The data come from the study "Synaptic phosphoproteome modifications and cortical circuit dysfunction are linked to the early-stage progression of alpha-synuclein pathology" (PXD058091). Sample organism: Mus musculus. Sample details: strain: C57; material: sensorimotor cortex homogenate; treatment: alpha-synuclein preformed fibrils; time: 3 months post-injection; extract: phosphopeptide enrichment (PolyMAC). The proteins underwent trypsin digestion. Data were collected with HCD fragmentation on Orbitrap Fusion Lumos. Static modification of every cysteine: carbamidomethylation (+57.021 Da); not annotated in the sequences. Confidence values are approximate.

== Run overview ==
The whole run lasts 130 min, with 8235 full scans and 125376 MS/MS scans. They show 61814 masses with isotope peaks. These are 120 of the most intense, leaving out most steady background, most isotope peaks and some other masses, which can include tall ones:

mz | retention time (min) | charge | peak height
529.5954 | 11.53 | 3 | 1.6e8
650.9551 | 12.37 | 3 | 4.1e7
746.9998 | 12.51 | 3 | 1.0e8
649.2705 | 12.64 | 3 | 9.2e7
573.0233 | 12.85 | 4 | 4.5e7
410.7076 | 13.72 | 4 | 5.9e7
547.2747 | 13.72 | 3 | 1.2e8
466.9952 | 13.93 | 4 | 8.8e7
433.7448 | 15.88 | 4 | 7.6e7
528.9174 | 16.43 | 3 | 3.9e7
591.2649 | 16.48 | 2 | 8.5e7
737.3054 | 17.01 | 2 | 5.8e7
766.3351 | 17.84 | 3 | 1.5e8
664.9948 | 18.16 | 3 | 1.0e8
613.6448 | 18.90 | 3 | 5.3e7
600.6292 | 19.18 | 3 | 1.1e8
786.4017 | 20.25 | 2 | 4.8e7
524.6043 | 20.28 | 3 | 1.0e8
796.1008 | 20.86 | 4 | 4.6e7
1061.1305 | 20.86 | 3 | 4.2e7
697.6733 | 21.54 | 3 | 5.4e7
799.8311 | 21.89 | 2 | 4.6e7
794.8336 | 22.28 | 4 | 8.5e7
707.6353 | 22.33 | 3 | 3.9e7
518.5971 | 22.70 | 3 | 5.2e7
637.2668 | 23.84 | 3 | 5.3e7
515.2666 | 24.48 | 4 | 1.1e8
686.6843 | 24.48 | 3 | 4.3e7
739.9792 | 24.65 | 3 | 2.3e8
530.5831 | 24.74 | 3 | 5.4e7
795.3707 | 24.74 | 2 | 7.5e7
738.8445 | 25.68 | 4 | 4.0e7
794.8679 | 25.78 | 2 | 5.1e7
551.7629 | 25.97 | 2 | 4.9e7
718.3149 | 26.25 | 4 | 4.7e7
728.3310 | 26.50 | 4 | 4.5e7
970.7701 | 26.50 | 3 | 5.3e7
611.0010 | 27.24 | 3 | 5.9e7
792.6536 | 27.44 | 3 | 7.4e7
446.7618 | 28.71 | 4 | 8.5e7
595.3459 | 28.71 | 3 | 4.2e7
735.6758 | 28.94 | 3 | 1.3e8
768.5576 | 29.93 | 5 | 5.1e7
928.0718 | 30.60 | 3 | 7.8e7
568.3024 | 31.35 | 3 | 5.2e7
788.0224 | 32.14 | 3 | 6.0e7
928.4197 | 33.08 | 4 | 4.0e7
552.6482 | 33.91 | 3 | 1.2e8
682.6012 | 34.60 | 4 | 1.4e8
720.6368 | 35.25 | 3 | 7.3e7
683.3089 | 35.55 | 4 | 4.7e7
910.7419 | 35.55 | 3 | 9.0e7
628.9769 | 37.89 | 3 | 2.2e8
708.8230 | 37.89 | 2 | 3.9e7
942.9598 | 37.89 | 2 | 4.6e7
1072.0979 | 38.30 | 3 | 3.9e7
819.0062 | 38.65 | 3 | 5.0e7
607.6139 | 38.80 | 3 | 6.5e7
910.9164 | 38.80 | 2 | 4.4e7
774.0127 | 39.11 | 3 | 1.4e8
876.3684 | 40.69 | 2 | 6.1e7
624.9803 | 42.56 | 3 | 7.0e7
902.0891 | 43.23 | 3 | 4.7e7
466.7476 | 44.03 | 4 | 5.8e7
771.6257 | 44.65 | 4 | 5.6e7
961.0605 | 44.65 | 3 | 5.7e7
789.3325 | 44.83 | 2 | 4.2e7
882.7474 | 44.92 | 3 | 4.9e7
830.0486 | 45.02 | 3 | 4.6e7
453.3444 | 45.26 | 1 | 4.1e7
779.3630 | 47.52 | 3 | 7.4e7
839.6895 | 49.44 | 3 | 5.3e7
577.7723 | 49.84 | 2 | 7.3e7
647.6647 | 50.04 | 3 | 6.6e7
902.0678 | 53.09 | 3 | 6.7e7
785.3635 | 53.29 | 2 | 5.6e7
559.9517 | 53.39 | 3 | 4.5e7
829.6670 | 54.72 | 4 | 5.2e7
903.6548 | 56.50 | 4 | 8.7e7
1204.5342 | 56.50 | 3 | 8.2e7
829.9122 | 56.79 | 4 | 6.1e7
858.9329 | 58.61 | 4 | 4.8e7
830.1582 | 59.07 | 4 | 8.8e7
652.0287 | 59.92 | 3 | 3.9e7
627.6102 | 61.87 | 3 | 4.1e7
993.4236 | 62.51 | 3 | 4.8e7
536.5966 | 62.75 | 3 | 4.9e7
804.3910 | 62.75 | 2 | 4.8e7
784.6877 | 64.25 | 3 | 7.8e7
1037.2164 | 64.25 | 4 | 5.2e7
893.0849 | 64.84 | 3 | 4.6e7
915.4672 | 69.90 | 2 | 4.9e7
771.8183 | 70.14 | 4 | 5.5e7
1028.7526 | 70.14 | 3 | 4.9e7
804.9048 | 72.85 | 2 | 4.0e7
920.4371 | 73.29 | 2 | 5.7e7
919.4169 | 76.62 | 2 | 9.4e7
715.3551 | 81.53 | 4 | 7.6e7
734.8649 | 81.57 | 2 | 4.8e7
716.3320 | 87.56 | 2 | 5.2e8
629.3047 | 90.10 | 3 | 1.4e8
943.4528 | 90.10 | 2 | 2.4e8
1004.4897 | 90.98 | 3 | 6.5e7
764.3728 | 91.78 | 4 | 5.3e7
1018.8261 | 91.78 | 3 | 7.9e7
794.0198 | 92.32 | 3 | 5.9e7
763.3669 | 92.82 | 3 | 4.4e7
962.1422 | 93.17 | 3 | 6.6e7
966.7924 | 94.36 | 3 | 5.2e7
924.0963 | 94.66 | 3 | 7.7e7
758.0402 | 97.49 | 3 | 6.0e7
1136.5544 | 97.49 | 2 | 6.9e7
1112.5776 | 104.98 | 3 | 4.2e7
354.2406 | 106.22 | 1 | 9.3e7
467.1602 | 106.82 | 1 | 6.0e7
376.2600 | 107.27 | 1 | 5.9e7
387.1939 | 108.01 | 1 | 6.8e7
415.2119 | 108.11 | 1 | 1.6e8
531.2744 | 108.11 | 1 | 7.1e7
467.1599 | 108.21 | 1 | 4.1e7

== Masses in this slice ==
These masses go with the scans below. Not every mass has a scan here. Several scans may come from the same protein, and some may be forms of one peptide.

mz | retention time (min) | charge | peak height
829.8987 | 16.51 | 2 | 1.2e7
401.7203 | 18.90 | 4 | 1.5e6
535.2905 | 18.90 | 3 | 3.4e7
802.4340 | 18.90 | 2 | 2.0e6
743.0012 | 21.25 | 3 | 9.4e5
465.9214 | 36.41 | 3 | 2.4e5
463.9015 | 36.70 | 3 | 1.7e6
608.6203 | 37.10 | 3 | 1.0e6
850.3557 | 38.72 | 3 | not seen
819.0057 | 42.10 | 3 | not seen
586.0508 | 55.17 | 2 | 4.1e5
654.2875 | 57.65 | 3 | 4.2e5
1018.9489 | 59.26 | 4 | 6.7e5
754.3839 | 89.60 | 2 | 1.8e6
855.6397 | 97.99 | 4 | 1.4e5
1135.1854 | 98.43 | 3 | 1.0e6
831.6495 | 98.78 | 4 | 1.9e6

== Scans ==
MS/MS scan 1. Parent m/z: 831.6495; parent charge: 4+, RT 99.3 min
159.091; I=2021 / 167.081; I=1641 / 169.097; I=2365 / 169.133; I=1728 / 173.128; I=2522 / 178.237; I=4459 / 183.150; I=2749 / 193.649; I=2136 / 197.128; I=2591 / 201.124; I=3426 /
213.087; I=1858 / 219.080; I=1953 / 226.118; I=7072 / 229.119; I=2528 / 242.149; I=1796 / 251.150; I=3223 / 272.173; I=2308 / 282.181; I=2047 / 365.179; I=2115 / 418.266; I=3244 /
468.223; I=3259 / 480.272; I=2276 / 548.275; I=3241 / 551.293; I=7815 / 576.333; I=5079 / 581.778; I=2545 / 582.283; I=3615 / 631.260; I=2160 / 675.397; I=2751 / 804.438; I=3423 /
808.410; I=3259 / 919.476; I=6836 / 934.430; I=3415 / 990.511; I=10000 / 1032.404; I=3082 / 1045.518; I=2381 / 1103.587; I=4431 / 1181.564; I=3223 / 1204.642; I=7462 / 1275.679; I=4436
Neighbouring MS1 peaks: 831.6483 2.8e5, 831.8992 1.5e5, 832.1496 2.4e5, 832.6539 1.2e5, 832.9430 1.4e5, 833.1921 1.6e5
What each peak is: y4 (418.27), y6 (576.33), y7 (675.40), y8 (804.44), y9 (919.48), y10 (990.51), y11 (1103.59), y12 (1204.64), y13 (1275.68), b2 (251.15), b5 (551.29), y2-NH3 (201.12), b12-NH3++ (631.26), int PQ (226.12), int ID (229.12), int QL (242.15)
Likeliest peptide: HLSNVSS(ph)TGSIDMVDSPQLATLADEVSASLAK
Match confidence: outside chance, 25%
Could also be: HLSNVS(ph)STGSIDMVDSPQLATLADEVSASLAK - outside chance, 20%; HLSNVSST(ph)GSIDMVDSPQLATLADEVSASLAK - outside chance, 15%; HLSNVSSTGS(ph)IDMVDSPQLATLADEVSASLAK - outside chance, 10%; something unlisted - outside chance, 30%
Positional isomers that this scan does not fully resolve.
Source protein: Microtubule-associated protein tau (Mapt, P10637), if the peptide is right

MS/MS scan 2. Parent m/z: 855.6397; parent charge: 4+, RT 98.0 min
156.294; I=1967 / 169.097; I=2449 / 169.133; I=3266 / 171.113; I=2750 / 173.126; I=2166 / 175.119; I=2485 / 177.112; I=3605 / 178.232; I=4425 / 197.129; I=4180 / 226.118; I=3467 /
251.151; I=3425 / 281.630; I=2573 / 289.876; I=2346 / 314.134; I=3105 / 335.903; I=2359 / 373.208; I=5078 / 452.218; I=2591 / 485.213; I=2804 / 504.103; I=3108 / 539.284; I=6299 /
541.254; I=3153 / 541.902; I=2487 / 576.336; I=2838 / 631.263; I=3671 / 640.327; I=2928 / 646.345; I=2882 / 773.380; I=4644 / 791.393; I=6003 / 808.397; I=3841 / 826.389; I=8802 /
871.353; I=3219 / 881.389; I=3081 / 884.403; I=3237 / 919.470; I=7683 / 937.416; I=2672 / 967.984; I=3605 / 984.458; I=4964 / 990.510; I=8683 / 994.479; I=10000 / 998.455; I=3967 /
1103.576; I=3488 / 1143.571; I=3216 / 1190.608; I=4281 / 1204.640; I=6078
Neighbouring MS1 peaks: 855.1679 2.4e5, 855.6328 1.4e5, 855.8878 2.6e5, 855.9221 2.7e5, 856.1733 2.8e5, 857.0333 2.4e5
What each peak is: y6 (576.34), y9 (919.47), y10 (990.51), y11 (1103.58), y12 (1204.64), b2 (251.15), b4 (452.22), b8 (826.39), b8-H2O (808.40), b12-NH3++ (631.26)
Likeliest peptide: HLSNVSSTGS(ph)IDM(ox)VDS(ph)PQLATLADEVSASLAK
Match confidence: outside chance, 20%
Could also be: HLS(ph)NVSSTGSIDM(ox)VDS(ph)PQLATLADEVSASLAK - outside chance, 15%; HLS(ph)NVSSTGS(ph)IDM(ox)VDSPQLATLADEVSASLAK - outside chance, 10%; HLSNVS(ph)STGSIDM(ox)VDS(ph)PQLATLADEVSASLAK - outside chance, 10%; something unlisted - uncertain, 45%
Positional isomers that this scan does not fully resolve.
Source protein: Microtubule-associated protein tau (Mapt, P10637), if the peptide is right

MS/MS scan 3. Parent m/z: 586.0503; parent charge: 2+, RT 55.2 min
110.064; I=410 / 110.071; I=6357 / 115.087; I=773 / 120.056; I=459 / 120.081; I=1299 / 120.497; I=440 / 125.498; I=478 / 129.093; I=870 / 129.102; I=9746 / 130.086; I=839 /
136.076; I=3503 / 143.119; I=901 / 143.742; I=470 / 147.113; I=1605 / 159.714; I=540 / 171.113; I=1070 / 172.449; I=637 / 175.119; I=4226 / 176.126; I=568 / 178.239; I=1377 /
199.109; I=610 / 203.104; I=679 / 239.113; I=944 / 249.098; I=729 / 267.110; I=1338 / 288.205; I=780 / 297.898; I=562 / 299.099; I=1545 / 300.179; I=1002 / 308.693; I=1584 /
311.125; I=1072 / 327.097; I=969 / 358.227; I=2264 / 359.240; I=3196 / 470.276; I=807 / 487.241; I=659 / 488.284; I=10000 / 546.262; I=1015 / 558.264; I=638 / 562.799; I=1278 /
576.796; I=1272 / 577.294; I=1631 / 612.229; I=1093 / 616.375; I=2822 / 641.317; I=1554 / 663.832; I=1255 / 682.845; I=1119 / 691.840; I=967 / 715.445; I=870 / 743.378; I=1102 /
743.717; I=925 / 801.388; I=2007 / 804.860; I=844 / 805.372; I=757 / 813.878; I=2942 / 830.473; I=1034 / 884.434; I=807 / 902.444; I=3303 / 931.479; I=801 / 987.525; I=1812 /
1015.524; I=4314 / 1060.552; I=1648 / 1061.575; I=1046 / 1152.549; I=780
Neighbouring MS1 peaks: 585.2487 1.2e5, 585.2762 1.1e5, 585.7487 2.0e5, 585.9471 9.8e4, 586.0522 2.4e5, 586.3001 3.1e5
What each peak is: none
Likeliest peptide: none found

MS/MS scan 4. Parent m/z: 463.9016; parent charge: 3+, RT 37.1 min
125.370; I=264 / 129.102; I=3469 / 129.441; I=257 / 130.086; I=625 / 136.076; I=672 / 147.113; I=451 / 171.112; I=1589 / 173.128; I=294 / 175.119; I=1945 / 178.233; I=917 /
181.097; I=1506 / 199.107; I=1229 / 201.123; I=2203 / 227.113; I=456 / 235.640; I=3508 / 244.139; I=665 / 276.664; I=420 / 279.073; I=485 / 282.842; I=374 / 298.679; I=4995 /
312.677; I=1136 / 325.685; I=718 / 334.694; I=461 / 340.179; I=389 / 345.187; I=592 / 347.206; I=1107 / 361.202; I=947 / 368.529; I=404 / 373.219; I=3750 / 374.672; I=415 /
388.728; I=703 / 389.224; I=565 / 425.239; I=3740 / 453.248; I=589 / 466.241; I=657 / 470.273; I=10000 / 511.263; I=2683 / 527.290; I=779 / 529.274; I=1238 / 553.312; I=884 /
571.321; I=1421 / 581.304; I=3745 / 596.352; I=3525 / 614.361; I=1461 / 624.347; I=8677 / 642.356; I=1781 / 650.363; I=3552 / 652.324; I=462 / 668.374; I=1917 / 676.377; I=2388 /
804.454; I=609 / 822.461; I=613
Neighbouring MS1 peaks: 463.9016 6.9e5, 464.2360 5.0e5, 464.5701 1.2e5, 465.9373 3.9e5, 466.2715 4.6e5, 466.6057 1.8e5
What each peak is: y1 (175.12), y3 (373.22), y4 (470.27), y4++ (235.64), y5 (571.32), y6 (668.37), y6++ (334.69), b2 (244.14), b3 (345.19), y4-NH3 (453.25), y5-H2O (553.31), y6-H2O (650.36), y6-H2O++ (325.69), b2-NH3 (227.11), b5-H3PO4 (511.26), b6-H3PO4 (624.35), b6-H3PO4++ (312.68), b7-H3PO4++ (361.20), b8-H3PO4 (822.46), int TP-CO (171.11), int TP-H2O (181.10), int TP (199.11)
Likeliest peptide: SRTPS(ph)LPTPPTR
Match confidence: uncertain, 55%
Could also be: SRTPSLPT(ph)PPTR - uncertain, 40%
Positional isomers that this scan does not fully resolve.
Source protein: Microtubule-associated protein tau (Mapt, P10637)

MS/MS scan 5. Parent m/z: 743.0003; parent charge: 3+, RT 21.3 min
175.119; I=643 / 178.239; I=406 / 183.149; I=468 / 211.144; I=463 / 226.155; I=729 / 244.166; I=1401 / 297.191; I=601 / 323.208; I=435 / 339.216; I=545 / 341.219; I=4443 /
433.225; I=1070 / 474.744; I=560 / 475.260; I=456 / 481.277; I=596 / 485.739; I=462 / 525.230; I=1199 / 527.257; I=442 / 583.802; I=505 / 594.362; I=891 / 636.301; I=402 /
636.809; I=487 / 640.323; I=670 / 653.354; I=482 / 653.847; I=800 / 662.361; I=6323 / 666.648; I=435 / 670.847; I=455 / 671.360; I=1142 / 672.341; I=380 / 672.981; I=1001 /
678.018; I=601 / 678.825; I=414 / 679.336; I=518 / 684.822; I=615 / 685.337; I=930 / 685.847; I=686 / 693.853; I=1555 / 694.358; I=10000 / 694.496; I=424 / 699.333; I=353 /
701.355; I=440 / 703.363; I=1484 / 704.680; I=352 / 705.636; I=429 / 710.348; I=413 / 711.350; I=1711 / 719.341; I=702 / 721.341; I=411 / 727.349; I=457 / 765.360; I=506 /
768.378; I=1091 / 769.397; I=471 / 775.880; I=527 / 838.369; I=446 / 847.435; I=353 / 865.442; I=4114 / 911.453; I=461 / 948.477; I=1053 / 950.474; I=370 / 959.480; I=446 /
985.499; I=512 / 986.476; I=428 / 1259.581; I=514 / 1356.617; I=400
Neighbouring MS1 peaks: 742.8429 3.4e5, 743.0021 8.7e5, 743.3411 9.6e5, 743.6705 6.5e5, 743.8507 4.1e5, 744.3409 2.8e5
What each peak is: y2 (244.17), y3 (341.22), y9 (865.44), y9++ (433.23), y12++ (636.30), b2 (211.14), y2-H2O (226.16), y3-H2O (323.21), y9-H2O (847.44), y10-H3PO4 (948.48), y10-H3PO4++ (474.74), y14-H3PO4++ (719.34), b6-H3PO4 (594.36), a2 (183.15), precursor-H3PO4+++ (710.35), int PAK (297.19), int PPGSGE (525.23), y12++ 13C (636.81)
Likeliest peptide: IPAKTT(ph)PS(ph)PKT(ph)PPGSGEPPK
Match confidence: uncertain, 50%
Could also be: IPAKT(ph)TPS(ph)PKT(ph)PPGSGEPPK - uncertain, 40%
Positional isomers that this scan does not fully resolve.
Source protein: Microtubule-associated protein tau (Mapt, P10637)

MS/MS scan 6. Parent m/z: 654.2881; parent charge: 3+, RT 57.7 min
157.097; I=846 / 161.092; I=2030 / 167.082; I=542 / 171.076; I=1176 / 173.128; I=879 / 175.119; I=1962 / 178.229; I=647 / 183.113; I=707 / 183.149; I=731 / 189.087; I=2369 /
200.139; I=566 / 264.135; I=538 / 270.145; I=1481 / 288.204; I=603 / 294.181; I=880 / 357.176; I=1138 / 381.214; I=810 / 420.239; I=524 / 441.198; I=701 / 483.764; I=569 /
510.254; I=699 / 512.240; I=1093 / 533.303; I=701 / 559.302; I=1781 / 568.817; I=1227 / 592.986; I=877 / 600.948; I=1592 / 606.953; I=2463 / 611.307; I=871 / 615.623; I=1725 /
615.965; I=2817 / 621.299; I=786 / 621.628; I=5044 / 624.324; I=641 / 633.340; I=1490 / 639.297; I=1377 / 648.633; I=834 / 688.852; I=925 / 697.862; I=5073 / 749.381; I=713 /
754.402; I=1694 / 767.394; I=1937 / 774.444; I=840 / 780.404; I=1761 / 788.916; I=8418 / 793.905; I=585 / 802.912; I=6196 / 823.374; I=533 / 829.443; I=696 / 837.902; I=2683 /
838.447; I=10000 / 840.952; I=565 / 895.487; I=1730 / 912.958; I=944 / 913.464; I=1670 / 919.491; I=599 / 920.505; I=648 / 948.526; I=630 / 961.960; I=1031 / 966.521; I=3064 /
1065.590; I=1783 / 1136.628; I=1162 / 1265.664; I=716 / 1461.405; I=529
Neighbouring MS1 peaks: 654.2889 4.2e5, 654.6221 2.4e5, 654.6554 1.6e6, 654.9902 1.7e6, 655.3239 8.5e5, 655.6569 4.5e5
What each peak is: none
Likeliest peptide: no reliable match

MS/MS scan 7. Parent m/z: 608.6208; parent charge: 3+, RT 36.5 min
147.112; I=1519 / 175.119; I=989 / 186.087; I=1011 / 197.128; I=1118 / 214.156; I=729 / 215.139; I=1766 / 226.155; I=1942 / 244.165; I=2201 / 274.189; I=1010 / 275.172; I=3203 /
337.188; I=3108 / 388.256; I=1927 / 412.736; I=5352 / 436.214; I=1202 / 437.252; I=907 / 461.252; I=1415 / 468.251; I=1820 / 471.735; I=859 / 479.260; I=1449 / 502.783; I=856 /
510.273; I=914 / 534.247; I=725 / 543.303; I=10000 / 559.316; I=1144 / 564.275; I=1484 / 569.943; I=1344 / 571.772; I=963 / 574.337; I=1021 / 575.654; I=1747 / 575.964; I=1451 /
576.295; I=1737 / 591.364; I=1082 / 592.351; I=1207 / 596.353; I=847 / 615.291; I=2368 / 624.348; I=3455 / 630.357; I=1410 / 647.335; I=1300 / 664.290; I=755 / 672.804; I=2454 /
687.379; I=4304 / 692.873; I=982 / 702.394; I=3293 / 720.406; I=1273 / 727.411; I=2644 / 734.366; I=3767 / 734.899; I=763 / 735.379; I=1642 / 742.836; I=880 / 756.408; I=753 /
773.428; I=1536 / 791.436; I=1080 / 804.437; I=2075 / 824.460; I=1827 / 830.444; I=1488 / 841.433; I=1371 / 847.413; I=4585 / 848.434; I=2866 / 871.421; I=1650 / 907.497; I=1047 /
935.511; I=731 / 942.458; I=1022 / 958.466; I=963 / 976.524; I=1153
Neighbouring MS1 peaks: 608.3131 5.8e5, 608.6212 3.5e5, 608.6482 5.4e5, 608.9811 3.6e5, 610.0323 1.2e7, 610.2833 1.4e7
What each peak is: y1 (147.11), y2 (244.17), y5 (630.36), y6 (727.41), y7 (824.46), y7++ (412.74), y2-H2O (226.16), y8-H3PO4 (907.50), y9-H3PO4++ (502.78), y10-H3PO4++ (559.32), b6-H3PO4 (624.35), precursor-H3PO4+++ (575.96), precursor-H3PO4+++ 13C (576.30)
Likeliest peptide: S(ph)RTPSLPT(ph)PPTREPK
Match confidence: uncertain, 40%
Could also be: SRTPS(ph)LPT(ph)PPTREPK - outside chance, 30%; SRT(ph)PSLPT(ph)PPTREPK - outside chance, 25%
Positional isomers that this scan does not fully resolve.
Source protein: Microtubule-associated protein tau (Mapt, P10637)
Looks chimeric with: EIVHIQAGQCGNQIGAK, 3+, precursor 608.31. Ions: y3 (275.17), y4 (388.26), b4 (479.26), y7 (687.38), b6 (720.41), b7 (791.44), y8 (847.41), b9 (976.52)

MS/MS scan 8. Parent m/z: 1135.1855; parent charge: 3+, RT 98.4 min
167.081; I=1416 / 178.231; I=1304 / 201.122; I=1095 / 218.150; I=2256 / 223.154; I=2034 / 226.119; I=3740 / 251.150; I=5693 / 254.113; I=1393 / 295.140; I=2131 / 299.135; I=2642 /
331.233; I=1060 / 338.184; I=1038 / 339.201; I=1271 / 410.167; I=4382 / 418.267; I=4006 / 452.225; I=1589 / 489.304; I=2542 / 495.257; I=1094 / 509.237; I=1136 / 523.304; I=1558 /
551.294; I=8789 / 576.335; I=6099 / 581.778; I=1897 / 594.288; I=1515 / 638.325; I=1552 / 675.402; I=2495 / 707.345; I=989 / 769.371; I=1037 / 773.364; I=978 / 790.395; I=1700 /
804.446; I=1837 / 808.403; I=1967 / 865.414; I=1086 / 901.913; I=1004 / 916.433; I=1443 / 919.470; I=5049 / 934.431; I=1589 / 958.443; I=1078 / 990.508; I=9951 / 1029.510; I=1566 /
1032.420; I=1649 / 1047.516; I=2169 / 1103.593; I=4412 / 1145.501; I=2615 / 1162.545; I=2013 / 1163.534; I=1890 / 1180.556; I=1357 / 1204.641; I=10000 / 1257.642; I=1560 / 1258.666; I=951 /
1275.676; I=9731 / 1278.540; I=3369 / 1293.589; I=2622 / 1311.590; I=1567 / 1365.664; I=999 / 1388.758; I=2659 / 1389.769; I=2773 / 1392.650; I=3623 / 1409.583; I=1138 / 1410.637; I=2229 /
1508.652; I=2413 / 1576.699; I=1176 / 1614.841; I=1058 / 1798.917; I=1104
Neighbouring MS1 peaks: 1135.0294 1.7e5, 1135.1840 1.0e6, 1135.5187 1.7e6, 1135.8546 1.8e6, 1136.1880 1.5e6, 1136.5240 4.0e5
What each peak is: y2 (218.15), y3 (331.23), y4 (418.27), y5 (489.30), y6 (576.34), y7 (675.40), y8 (804.45), y9 (919.47), y10 (990.51), y11 (1103.59), y12 (1204.64), y13 (1275.68), y14 (1388.76), b2 (251.15), b3 (338.18), b4 (452.23), b5 (551.29), b6 (638.33), b12 (1278.54), b13 (1409.58), b14 (1508.65), y2-NH3 (201.12), y13-NH3 (1258.67), b7-H3PO4 (707.35), b8-H3PO4 (808.40), b9-H3PO4 (865.41), b10-H2O (1032.42), b11-H2O (1145.50), b12-H3PO4 (1180.56), b13-H3PO4 (1311.59), a2 (223.15), int PQ (226.12), int PQL (339.20), y14 13C (1389.77)
Likeliest peptide: HLSNVSS(ph)TGSIDMVDS(ph)PQLATLADEVSASLAK
Match confidence: uncertain, 50%
Could also be: HLSNVSST(ph)GSIDMVDS(ph)PQLATLADEVSASLAK - outside chance, 30%; HLSNVSSTGS(ph)IDMVDS(ph)PQLATLADEVSASLAK - outside chance, 15%
Positional isomers that this scan does not fully resolve.
Source protein: Microtubule-associated protein tau (Mapt, P10637)

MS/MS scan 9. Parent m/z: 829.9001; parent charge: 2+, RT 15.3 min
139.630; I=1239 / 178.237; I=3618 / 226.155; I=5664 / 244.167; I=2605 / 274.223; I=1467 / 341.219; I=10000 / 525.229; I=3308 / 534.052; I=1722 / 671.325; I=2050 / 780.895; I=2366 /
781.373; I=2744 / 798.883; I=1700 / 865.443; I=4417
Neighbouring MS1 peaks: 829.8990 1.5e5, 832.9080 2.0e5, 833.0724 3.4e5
What each peak is: y2 (244.17), y3 (341.22), y7 (671.33), y9 (865.44), y2-H2O (226.16), int PPGSGE (525.23)
Likeliest peptide: TTPS(ph)PKTPPGSGEPPK via the M+1 peak
Match confidence: outside chance, 30%
Could also be: TTPSPKT(ph)PPGSGEPPK via the M+1 peak - outside chance, 30%; TT(ph)PSPKTPPGSGEPPK via the M+1 peak - outside chance, 25%; T(ph)TPSPKTPPGSGEPPK via the M+1 peak - outside chance, 10%
Positional isomers that this scan does not fully resolve.
Source protein: Microtubule-associated protein tau (Mapt, P10637)

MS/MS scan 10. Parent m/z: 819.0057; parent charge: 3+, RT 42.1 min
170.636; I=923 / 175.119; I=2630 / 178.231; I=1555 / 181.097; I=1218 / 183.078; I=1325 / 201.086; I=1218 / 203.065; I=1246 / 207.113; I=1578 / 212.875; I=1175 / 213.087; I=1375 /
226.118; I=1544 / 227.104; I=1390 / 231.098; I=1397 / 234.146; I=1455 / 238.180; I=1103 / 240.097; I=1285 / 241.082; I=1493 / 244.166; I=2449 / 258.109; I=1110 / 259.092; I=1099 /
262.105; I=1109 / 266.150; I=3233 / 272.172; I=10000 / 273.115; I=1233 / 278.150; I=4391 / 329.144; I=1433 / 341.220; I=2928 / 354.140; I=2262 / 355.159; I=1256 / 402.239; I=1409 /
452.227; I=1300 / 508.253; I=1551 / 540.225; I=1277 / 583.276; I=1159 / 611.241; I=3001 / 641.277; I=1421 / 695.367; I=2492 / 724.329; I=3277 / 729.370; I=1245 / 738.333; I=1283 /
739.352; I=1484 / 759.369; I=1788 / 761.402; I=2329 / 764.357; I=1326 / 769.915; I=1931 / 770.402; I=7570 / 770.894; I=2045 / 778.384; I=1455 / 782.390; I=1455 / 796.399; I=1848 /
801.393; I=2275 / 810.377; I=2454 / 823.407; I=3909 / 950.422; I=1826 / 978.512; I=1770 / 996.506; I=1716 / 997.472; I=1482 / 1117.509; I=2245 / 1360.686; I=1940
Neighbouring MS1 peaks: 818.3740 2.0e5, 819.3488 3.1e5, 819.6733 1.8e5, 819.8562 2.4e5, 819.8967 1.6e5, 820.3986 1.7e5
What each peak is: y1 (175.12), y2 (272.17), y4 (540.23), b3 (354.14), b6 (611.24), b7 (724.33), b8 (823.41), b11++ (641.28), b13++ (739.35), int GAE-H2O (240.10), int GAE (258.11)
Likeliest peptide: TDHGAEIVYKS(ph)PVVS(ph)GDTS(ph)PR
Match confidence: uncertain, 50%
Could also be: TDHGAEIVY(ph)KSPVVS(ph)GDTS(ph)PR - outside chance, 10%; TDHGAEIVY(ph)KS(ph)PVVSGDTS(ph)PR - outside chance, 5%; something unlisted - outside chance, 35%
Positional isomers that this scan does not fully resolve.
Source protein: Microtubule-associated protein tau (Mapt, P10637), if the peptide is right

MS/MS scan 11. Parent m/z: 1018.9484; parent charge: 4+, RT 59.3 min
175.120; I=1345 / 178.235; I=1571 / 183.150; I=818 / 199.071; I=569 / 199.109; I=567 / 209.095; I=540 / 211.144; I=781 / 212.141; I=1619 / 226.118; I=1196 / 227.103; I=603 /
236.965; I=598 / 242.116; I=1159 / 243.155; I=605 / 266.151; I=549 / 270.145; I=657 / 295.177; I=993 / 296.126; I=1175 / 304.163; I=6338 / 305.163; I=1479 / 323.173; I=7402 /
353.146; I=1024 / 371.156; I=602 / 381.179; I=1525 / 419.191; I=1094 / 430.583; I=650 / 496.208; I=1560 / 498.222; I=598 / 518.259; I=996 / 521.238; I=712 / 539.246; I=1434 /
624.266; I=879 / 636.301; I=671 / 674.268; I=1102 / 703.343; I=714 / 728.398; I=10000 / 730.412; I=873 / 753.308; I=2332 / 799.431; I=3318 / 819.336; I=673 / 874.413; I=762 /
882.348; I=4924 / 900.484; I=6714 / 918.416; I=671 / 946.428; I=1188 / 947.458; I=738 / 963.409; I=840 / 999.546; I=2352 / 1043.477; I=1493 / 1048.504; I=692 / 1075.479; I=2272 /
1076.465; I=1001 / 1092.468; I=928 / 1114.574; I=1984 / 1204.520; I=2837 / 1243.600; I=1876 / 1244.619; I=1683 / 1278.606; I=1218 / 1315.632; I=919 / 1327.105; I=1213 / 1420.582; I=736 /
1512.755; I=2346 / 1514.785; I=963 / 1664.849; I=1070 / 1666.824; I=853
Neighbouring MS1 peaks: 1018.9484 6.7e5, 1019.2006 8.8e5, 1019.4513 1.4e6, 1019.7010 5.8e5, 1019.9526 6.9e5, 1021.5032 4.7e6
What each peak is: y1 (175.12), y2 (304.16), y3 (419.19), y4 (518.26), y6 (728.40), y7 (799.43), y8 (900.48), y9 (999.55), y10 (1114.57), y14 (1512.76), y25++ (1327.11), b5 (539.25), b6 (636.30), b14 (1420.58), b2-H2O (199.07), b3-H2O (296.13), b5-H2O (521.24), int PL-CO (183.15), int PT (199.11), int PL (211.14), int PQ (226.12), int EP (227.10), int PGS (242.12), int PPA (266.15), int PTA (270.15), int PPQ (323.17), int EPGS (371.16), int PPAD (381.18), int PPADD (496.21)
Likeliest peptide: ESPPQPPADDGAEEPGSETSDAKST(ph)PTAEDVTAPLVDER
Match confidence: outside chance, 20%
Could also be: ESPPQPPADDGAEEPGS(ph)ETSDAKSTPTAEDVTAPLVDER - outside chance, 20%; ESPPQPPADDGAEEPGSETS(ph)DAKSTPTAEDVTAPLVDER - outside chance, 20%; ESPPQPPADDGAEEPGSETSDAKS(ph)TPTAEDVTAPLVDER - outside chance, 15%; something unlisted - outside chance, 25%
Positional isomers that this scan does not fully resolve.
Source protein: Microtubule-associated protein tau (Mapt, P10637), if the peptide is right

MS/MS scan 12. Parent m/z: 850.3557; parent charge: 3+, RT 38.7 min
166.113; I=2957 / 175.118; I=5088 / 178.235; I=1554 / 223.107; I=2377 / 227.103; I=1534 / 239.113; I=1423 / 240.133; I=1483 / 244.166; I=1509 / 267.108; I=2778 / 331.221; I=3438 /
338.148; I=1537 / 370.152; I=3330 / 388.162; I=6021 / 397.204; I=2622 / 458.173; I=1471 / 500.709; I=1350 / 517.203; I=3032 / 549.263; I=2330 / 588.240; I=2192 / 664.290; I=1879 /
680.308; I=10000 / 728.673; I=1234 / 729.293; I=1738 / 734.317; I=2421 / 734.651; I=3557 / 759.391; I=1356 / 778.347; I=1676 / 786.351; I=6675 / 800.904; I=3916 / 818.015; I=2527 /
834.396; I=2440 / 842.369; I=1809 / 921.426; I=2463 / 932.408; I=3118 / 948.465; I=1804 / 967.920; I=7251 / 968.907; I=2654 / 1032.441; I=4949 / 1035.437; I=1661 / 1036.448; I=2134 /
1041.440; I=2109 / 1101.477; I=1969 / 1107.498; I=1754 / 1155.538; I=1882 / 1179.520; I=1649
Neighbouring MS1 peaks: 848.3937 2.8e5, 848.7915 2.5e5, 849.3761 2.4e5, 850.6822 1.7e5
What each peak is: y1 (175.12), y5 (549.26), y6 (664.29), y8 (834.40), y9 (921.43), y10 (1036.45), y11 (1107.50), y4-NH3++ (223.11), b7-H3PO4 (786.35)
Likeliest peptide: T(ph)CEGRLSVDSQEADSGLDSGTER
Match confidence: favoured, 75%
Could also be: TCEGRLS(ph)VDSQEADSGLDSGTER - outside chance, 10%; something unlisted - outside chance, 15%
Positional isomers that this scan does not fully resolve.
Source protein: Rho guanine nucleotide exchange factor 11 (Arhgef11, Q68FM7)

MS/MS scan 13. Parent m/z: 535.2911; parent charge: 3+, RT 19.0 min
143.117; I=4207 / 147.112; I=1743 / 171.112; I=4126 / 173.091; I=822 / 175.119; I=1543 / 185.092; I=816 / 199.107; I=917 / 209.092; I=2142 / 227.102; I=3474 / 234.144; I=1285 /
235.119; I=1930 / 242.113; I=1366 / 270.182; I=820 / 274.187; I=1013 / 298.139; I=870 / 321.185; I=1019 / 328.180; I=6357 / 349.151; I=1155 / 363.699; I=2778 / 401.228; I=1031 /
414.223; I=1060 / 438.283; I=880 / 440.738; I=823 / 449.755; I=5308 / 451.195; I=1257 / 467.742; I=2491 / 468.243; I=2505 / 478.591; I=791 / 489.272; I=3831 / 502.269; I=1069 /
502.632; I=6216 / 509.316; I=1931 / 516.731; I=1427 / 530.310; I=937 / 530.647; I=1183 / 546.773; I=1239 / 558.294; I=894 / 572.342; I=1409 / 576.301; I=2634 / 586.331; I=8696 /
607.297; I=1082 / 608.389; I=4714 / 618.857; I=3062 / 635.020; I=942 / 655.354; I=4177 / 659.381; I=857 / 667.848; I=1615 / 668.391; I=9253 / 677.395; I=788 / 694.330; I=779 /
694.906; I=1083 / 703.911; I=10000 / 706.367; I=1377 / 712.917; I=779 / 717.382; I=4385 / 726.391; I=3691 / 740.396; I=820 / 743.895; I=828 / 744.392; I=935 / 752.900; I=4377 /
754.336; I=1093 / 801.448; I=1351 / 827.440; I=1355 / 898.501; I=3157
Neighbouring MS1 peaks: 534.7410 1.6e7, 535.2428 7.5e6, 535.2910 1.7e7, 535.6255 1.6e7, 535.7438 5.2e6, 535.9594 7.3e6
What each peak is: y1 (147.11), y2 (234.14), y5 (489.27), y6 (576.30), y8 (801.45), y8++ (401.23), y9 (898.50), y9++ (449.76), y12++ (667.85), y13++ (717.38), y13+++ (478.59), y14++ (752.90), y14+++ (502.27), b2 (171.11), b3 (270.18), b6 (706.37), y12-H3PO4++ (618.86), y13-H3PO4++ (668.39), y14-H3PO4++ (703.91), y14-H2O++ (743.90), y14-NH3++ (744.39), b6-H3PO4 (608.39), b10-H3PO4++ (509.32), a2 (143.12), precursor-H3PO4+++ (502.63), int SP (185.09)
Likeliest peptide: VAVVRT(ph)PPKSPSASK
Match confidence: secure, 99%
Source protein: Microtubule-associated protein tau (Mapt, P10637)

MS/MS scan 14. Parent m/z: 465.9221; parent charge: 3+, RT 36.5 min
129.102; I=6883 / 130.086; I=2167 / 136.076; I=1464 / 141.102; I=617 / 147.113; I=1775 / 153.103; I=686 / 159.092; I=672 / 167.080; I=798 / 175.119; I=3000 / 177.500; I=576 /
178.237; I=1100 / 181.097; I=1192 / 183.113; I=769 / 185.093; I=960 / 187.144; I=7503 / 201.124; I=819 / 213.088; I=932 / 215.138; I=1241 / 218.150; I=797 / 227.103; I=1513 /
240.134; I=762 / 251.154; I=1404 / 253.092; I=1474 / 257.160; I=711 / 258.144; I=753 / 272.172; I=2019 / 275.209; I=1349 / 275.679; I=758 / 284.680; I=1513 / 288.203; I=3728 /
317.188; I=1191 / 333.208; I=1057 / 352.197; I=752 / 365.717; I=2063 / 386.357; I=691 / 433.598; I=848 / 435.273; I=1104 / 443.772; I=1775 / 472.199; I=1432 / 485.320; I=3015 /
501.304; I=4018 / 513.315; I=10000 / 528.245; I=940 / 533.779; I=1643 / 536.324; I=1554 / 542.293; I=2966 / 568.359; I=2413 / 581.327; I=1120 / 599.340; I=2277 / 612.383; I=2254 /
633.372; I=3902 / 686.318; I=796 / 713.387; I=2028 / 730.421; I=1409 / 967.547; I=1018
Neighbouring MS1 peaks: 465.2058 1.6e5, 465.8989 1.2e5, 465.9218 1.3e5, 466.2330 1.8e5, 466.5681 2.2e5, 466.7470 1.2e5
What each peak is: y1 (175.12), y3 (435.27), y4 (536.32), y5 (633.37), y5++ (317.19), y6 (730.42), y6++ (365.72), b2 (201.12), b4 (485.32), b2-H2O (183.11), b5-H3PO4 (568.36), b5-H3PO4++ (284.68), b6-H3PO4++ (333.21)
Likeliest peptide: LSRKT(ph)PPTLFR
Match confidence: probable, 95%
Source protein: Phospholipid-transporting ATPase IB (Atp8a2, P98200)

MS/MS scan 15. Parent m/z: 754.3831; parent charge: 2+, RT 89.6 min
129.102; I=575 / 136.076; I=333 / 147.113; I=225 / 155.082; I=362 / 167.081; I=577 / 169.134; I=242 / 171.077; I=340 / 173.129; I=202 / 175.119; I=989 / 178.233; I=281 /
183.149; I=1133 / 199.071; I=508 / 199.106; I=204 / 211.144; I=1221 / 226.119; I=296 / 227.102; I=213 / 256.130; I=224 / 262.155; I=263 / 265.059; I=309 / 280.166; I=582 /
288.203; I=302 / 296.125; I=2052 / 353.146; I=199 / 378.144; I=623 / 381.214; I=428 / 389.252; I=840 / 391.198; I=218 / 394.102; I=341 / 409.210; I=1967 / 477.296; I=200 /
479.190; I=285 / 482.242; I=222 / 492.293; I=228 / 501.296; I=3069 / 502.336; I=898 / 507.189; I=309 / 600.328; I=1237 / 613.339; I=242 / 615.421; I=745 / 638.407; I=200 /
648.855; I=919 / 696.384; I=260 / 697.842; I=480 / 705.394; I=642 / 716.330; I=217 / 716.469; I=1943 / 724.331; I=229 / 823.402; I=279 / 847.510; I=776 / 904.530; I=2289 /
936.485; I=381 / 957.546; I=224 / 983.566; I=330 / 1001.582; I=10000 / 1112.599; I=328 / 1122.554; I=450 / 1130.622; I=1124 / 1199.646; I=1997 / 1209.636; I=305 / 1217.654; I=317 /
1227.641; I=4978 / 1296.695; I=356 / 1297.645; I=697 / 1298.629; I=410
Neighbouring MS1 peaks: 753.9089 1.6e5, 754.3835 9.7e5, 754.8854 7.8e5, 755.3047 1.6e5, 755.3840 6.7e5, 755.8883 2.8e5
What each peak is: y1 (175.12), y2 (288.20), y3 (389.25), y4 (502.34), y5 (615.42), y6 (716.47), y7 (847.51), y8 (904.53), y9 (1001.58), y9++ (501.30), y10 (1130.62), y12++ (697.84), b2 (211.14), b3 (378.14), b4 (507.19), y9-H2O (983.57), y9-H2O++ (492.29), y11-H3PO4 (1199.65), y11-H3PO4++ (600.33), y12-H3PO4 (1296.70), y12-H3PO4++ (648.86), b3-H3PO4 (280.17), b4-H3PO4 (409.21), a2 (183.15), a4 (479.19), precursor-H3PO4++ (705.39), int PG (155.08), int EP-CO (199.11), int EP (227.10), int PS(ph) (265.06), int PS(ph)E (394.10), int PGMTLL (613.34)
Likeliest peptide: LPS(ph)EPGMTLLTIR
Match confidence: secure, 99%
Source protein: Axin interactor, dorsalization-associated protein (Aida, Q8C4Q6)

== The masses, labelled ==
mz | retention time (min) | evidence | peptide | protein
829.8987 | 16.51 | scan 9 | TTPS(ph)PKTPPGSGEPPK via the M+1 peak (site uncertain) | Mapt
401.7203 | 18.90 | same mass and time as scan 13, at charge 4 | VAVVRT(ph)PPKSPSASK | Mapt
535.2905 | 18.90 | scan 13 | VAVVRT(ph)PPKSPSASK | Mapt
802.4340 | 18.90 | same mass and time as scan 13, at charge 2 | VAVVRT(ph)PPKSPSASK | Mapt
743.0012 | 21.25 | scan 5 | IPAKTT(ph)PS(ph)PKT(ph)PPGSGEPPK (site uncertain) | Mapt
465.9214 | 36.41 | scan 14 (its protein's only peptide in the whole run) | LSRKT(ph)PPTLFR | Atp8a2 (rests on one peptide)
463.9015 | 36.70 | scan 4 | SRTPS(ph)LPTPPTR (site uncertain) | Mapt
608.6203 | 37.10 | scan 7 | S(ph)RTPSLPT(ph)PPTREPK (site uncertain) | Mapt
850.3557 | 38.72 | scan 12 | T(ph)CEGRLSVDSQEADSGLDSGTER (site uncertain) | Arhgef11
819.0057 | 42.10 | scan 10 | TDHGAEIVYKS(ph)PVVS(ph)GDTS(ph)PR (only a guess) | Mapt, if the peptide is right
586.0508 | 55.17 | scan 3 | unknown | -
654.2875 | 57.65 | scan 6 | unknown | -
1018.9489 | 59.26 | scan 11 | ESPPQPPADDGAEEPGSETSDAKST(ph)PTAEDVTAPLVDER (only a guess) | Mapt, if the peptide is right
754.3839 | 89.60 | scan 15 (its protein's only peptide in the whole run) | LPS(ph)EPGMTLLTIR | Aida (rests on one peptide)
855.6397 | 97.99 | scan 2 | HLSNVSSTGS(ph)IDM(ox)VDS(ph)PQLATLADEVSASLAK (only a guess) | Mapt, if the peptide is right
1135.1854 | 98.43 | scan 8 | HLSNVSS(ph)TGSIDMVDS(ph)PQLATLADEVSASLAK (site uncertain) | Mapt
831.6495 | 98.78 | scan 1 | HLSNVSS(ph)TGSIDMVDSPQLATLADEVSASLAK (only a guess) | Mapt, if the peptide is right

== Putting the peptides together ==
- Scans 4, 5, 7, 8, 9 and 13: 6 peptides of Microtubule-associated protein tau (Mapt, P10637). These scans cover residues 463-482, 502-516, 518-532 and 699-730 of its 733 residues. Scans 1, 2, 10 and 11 may belong here too.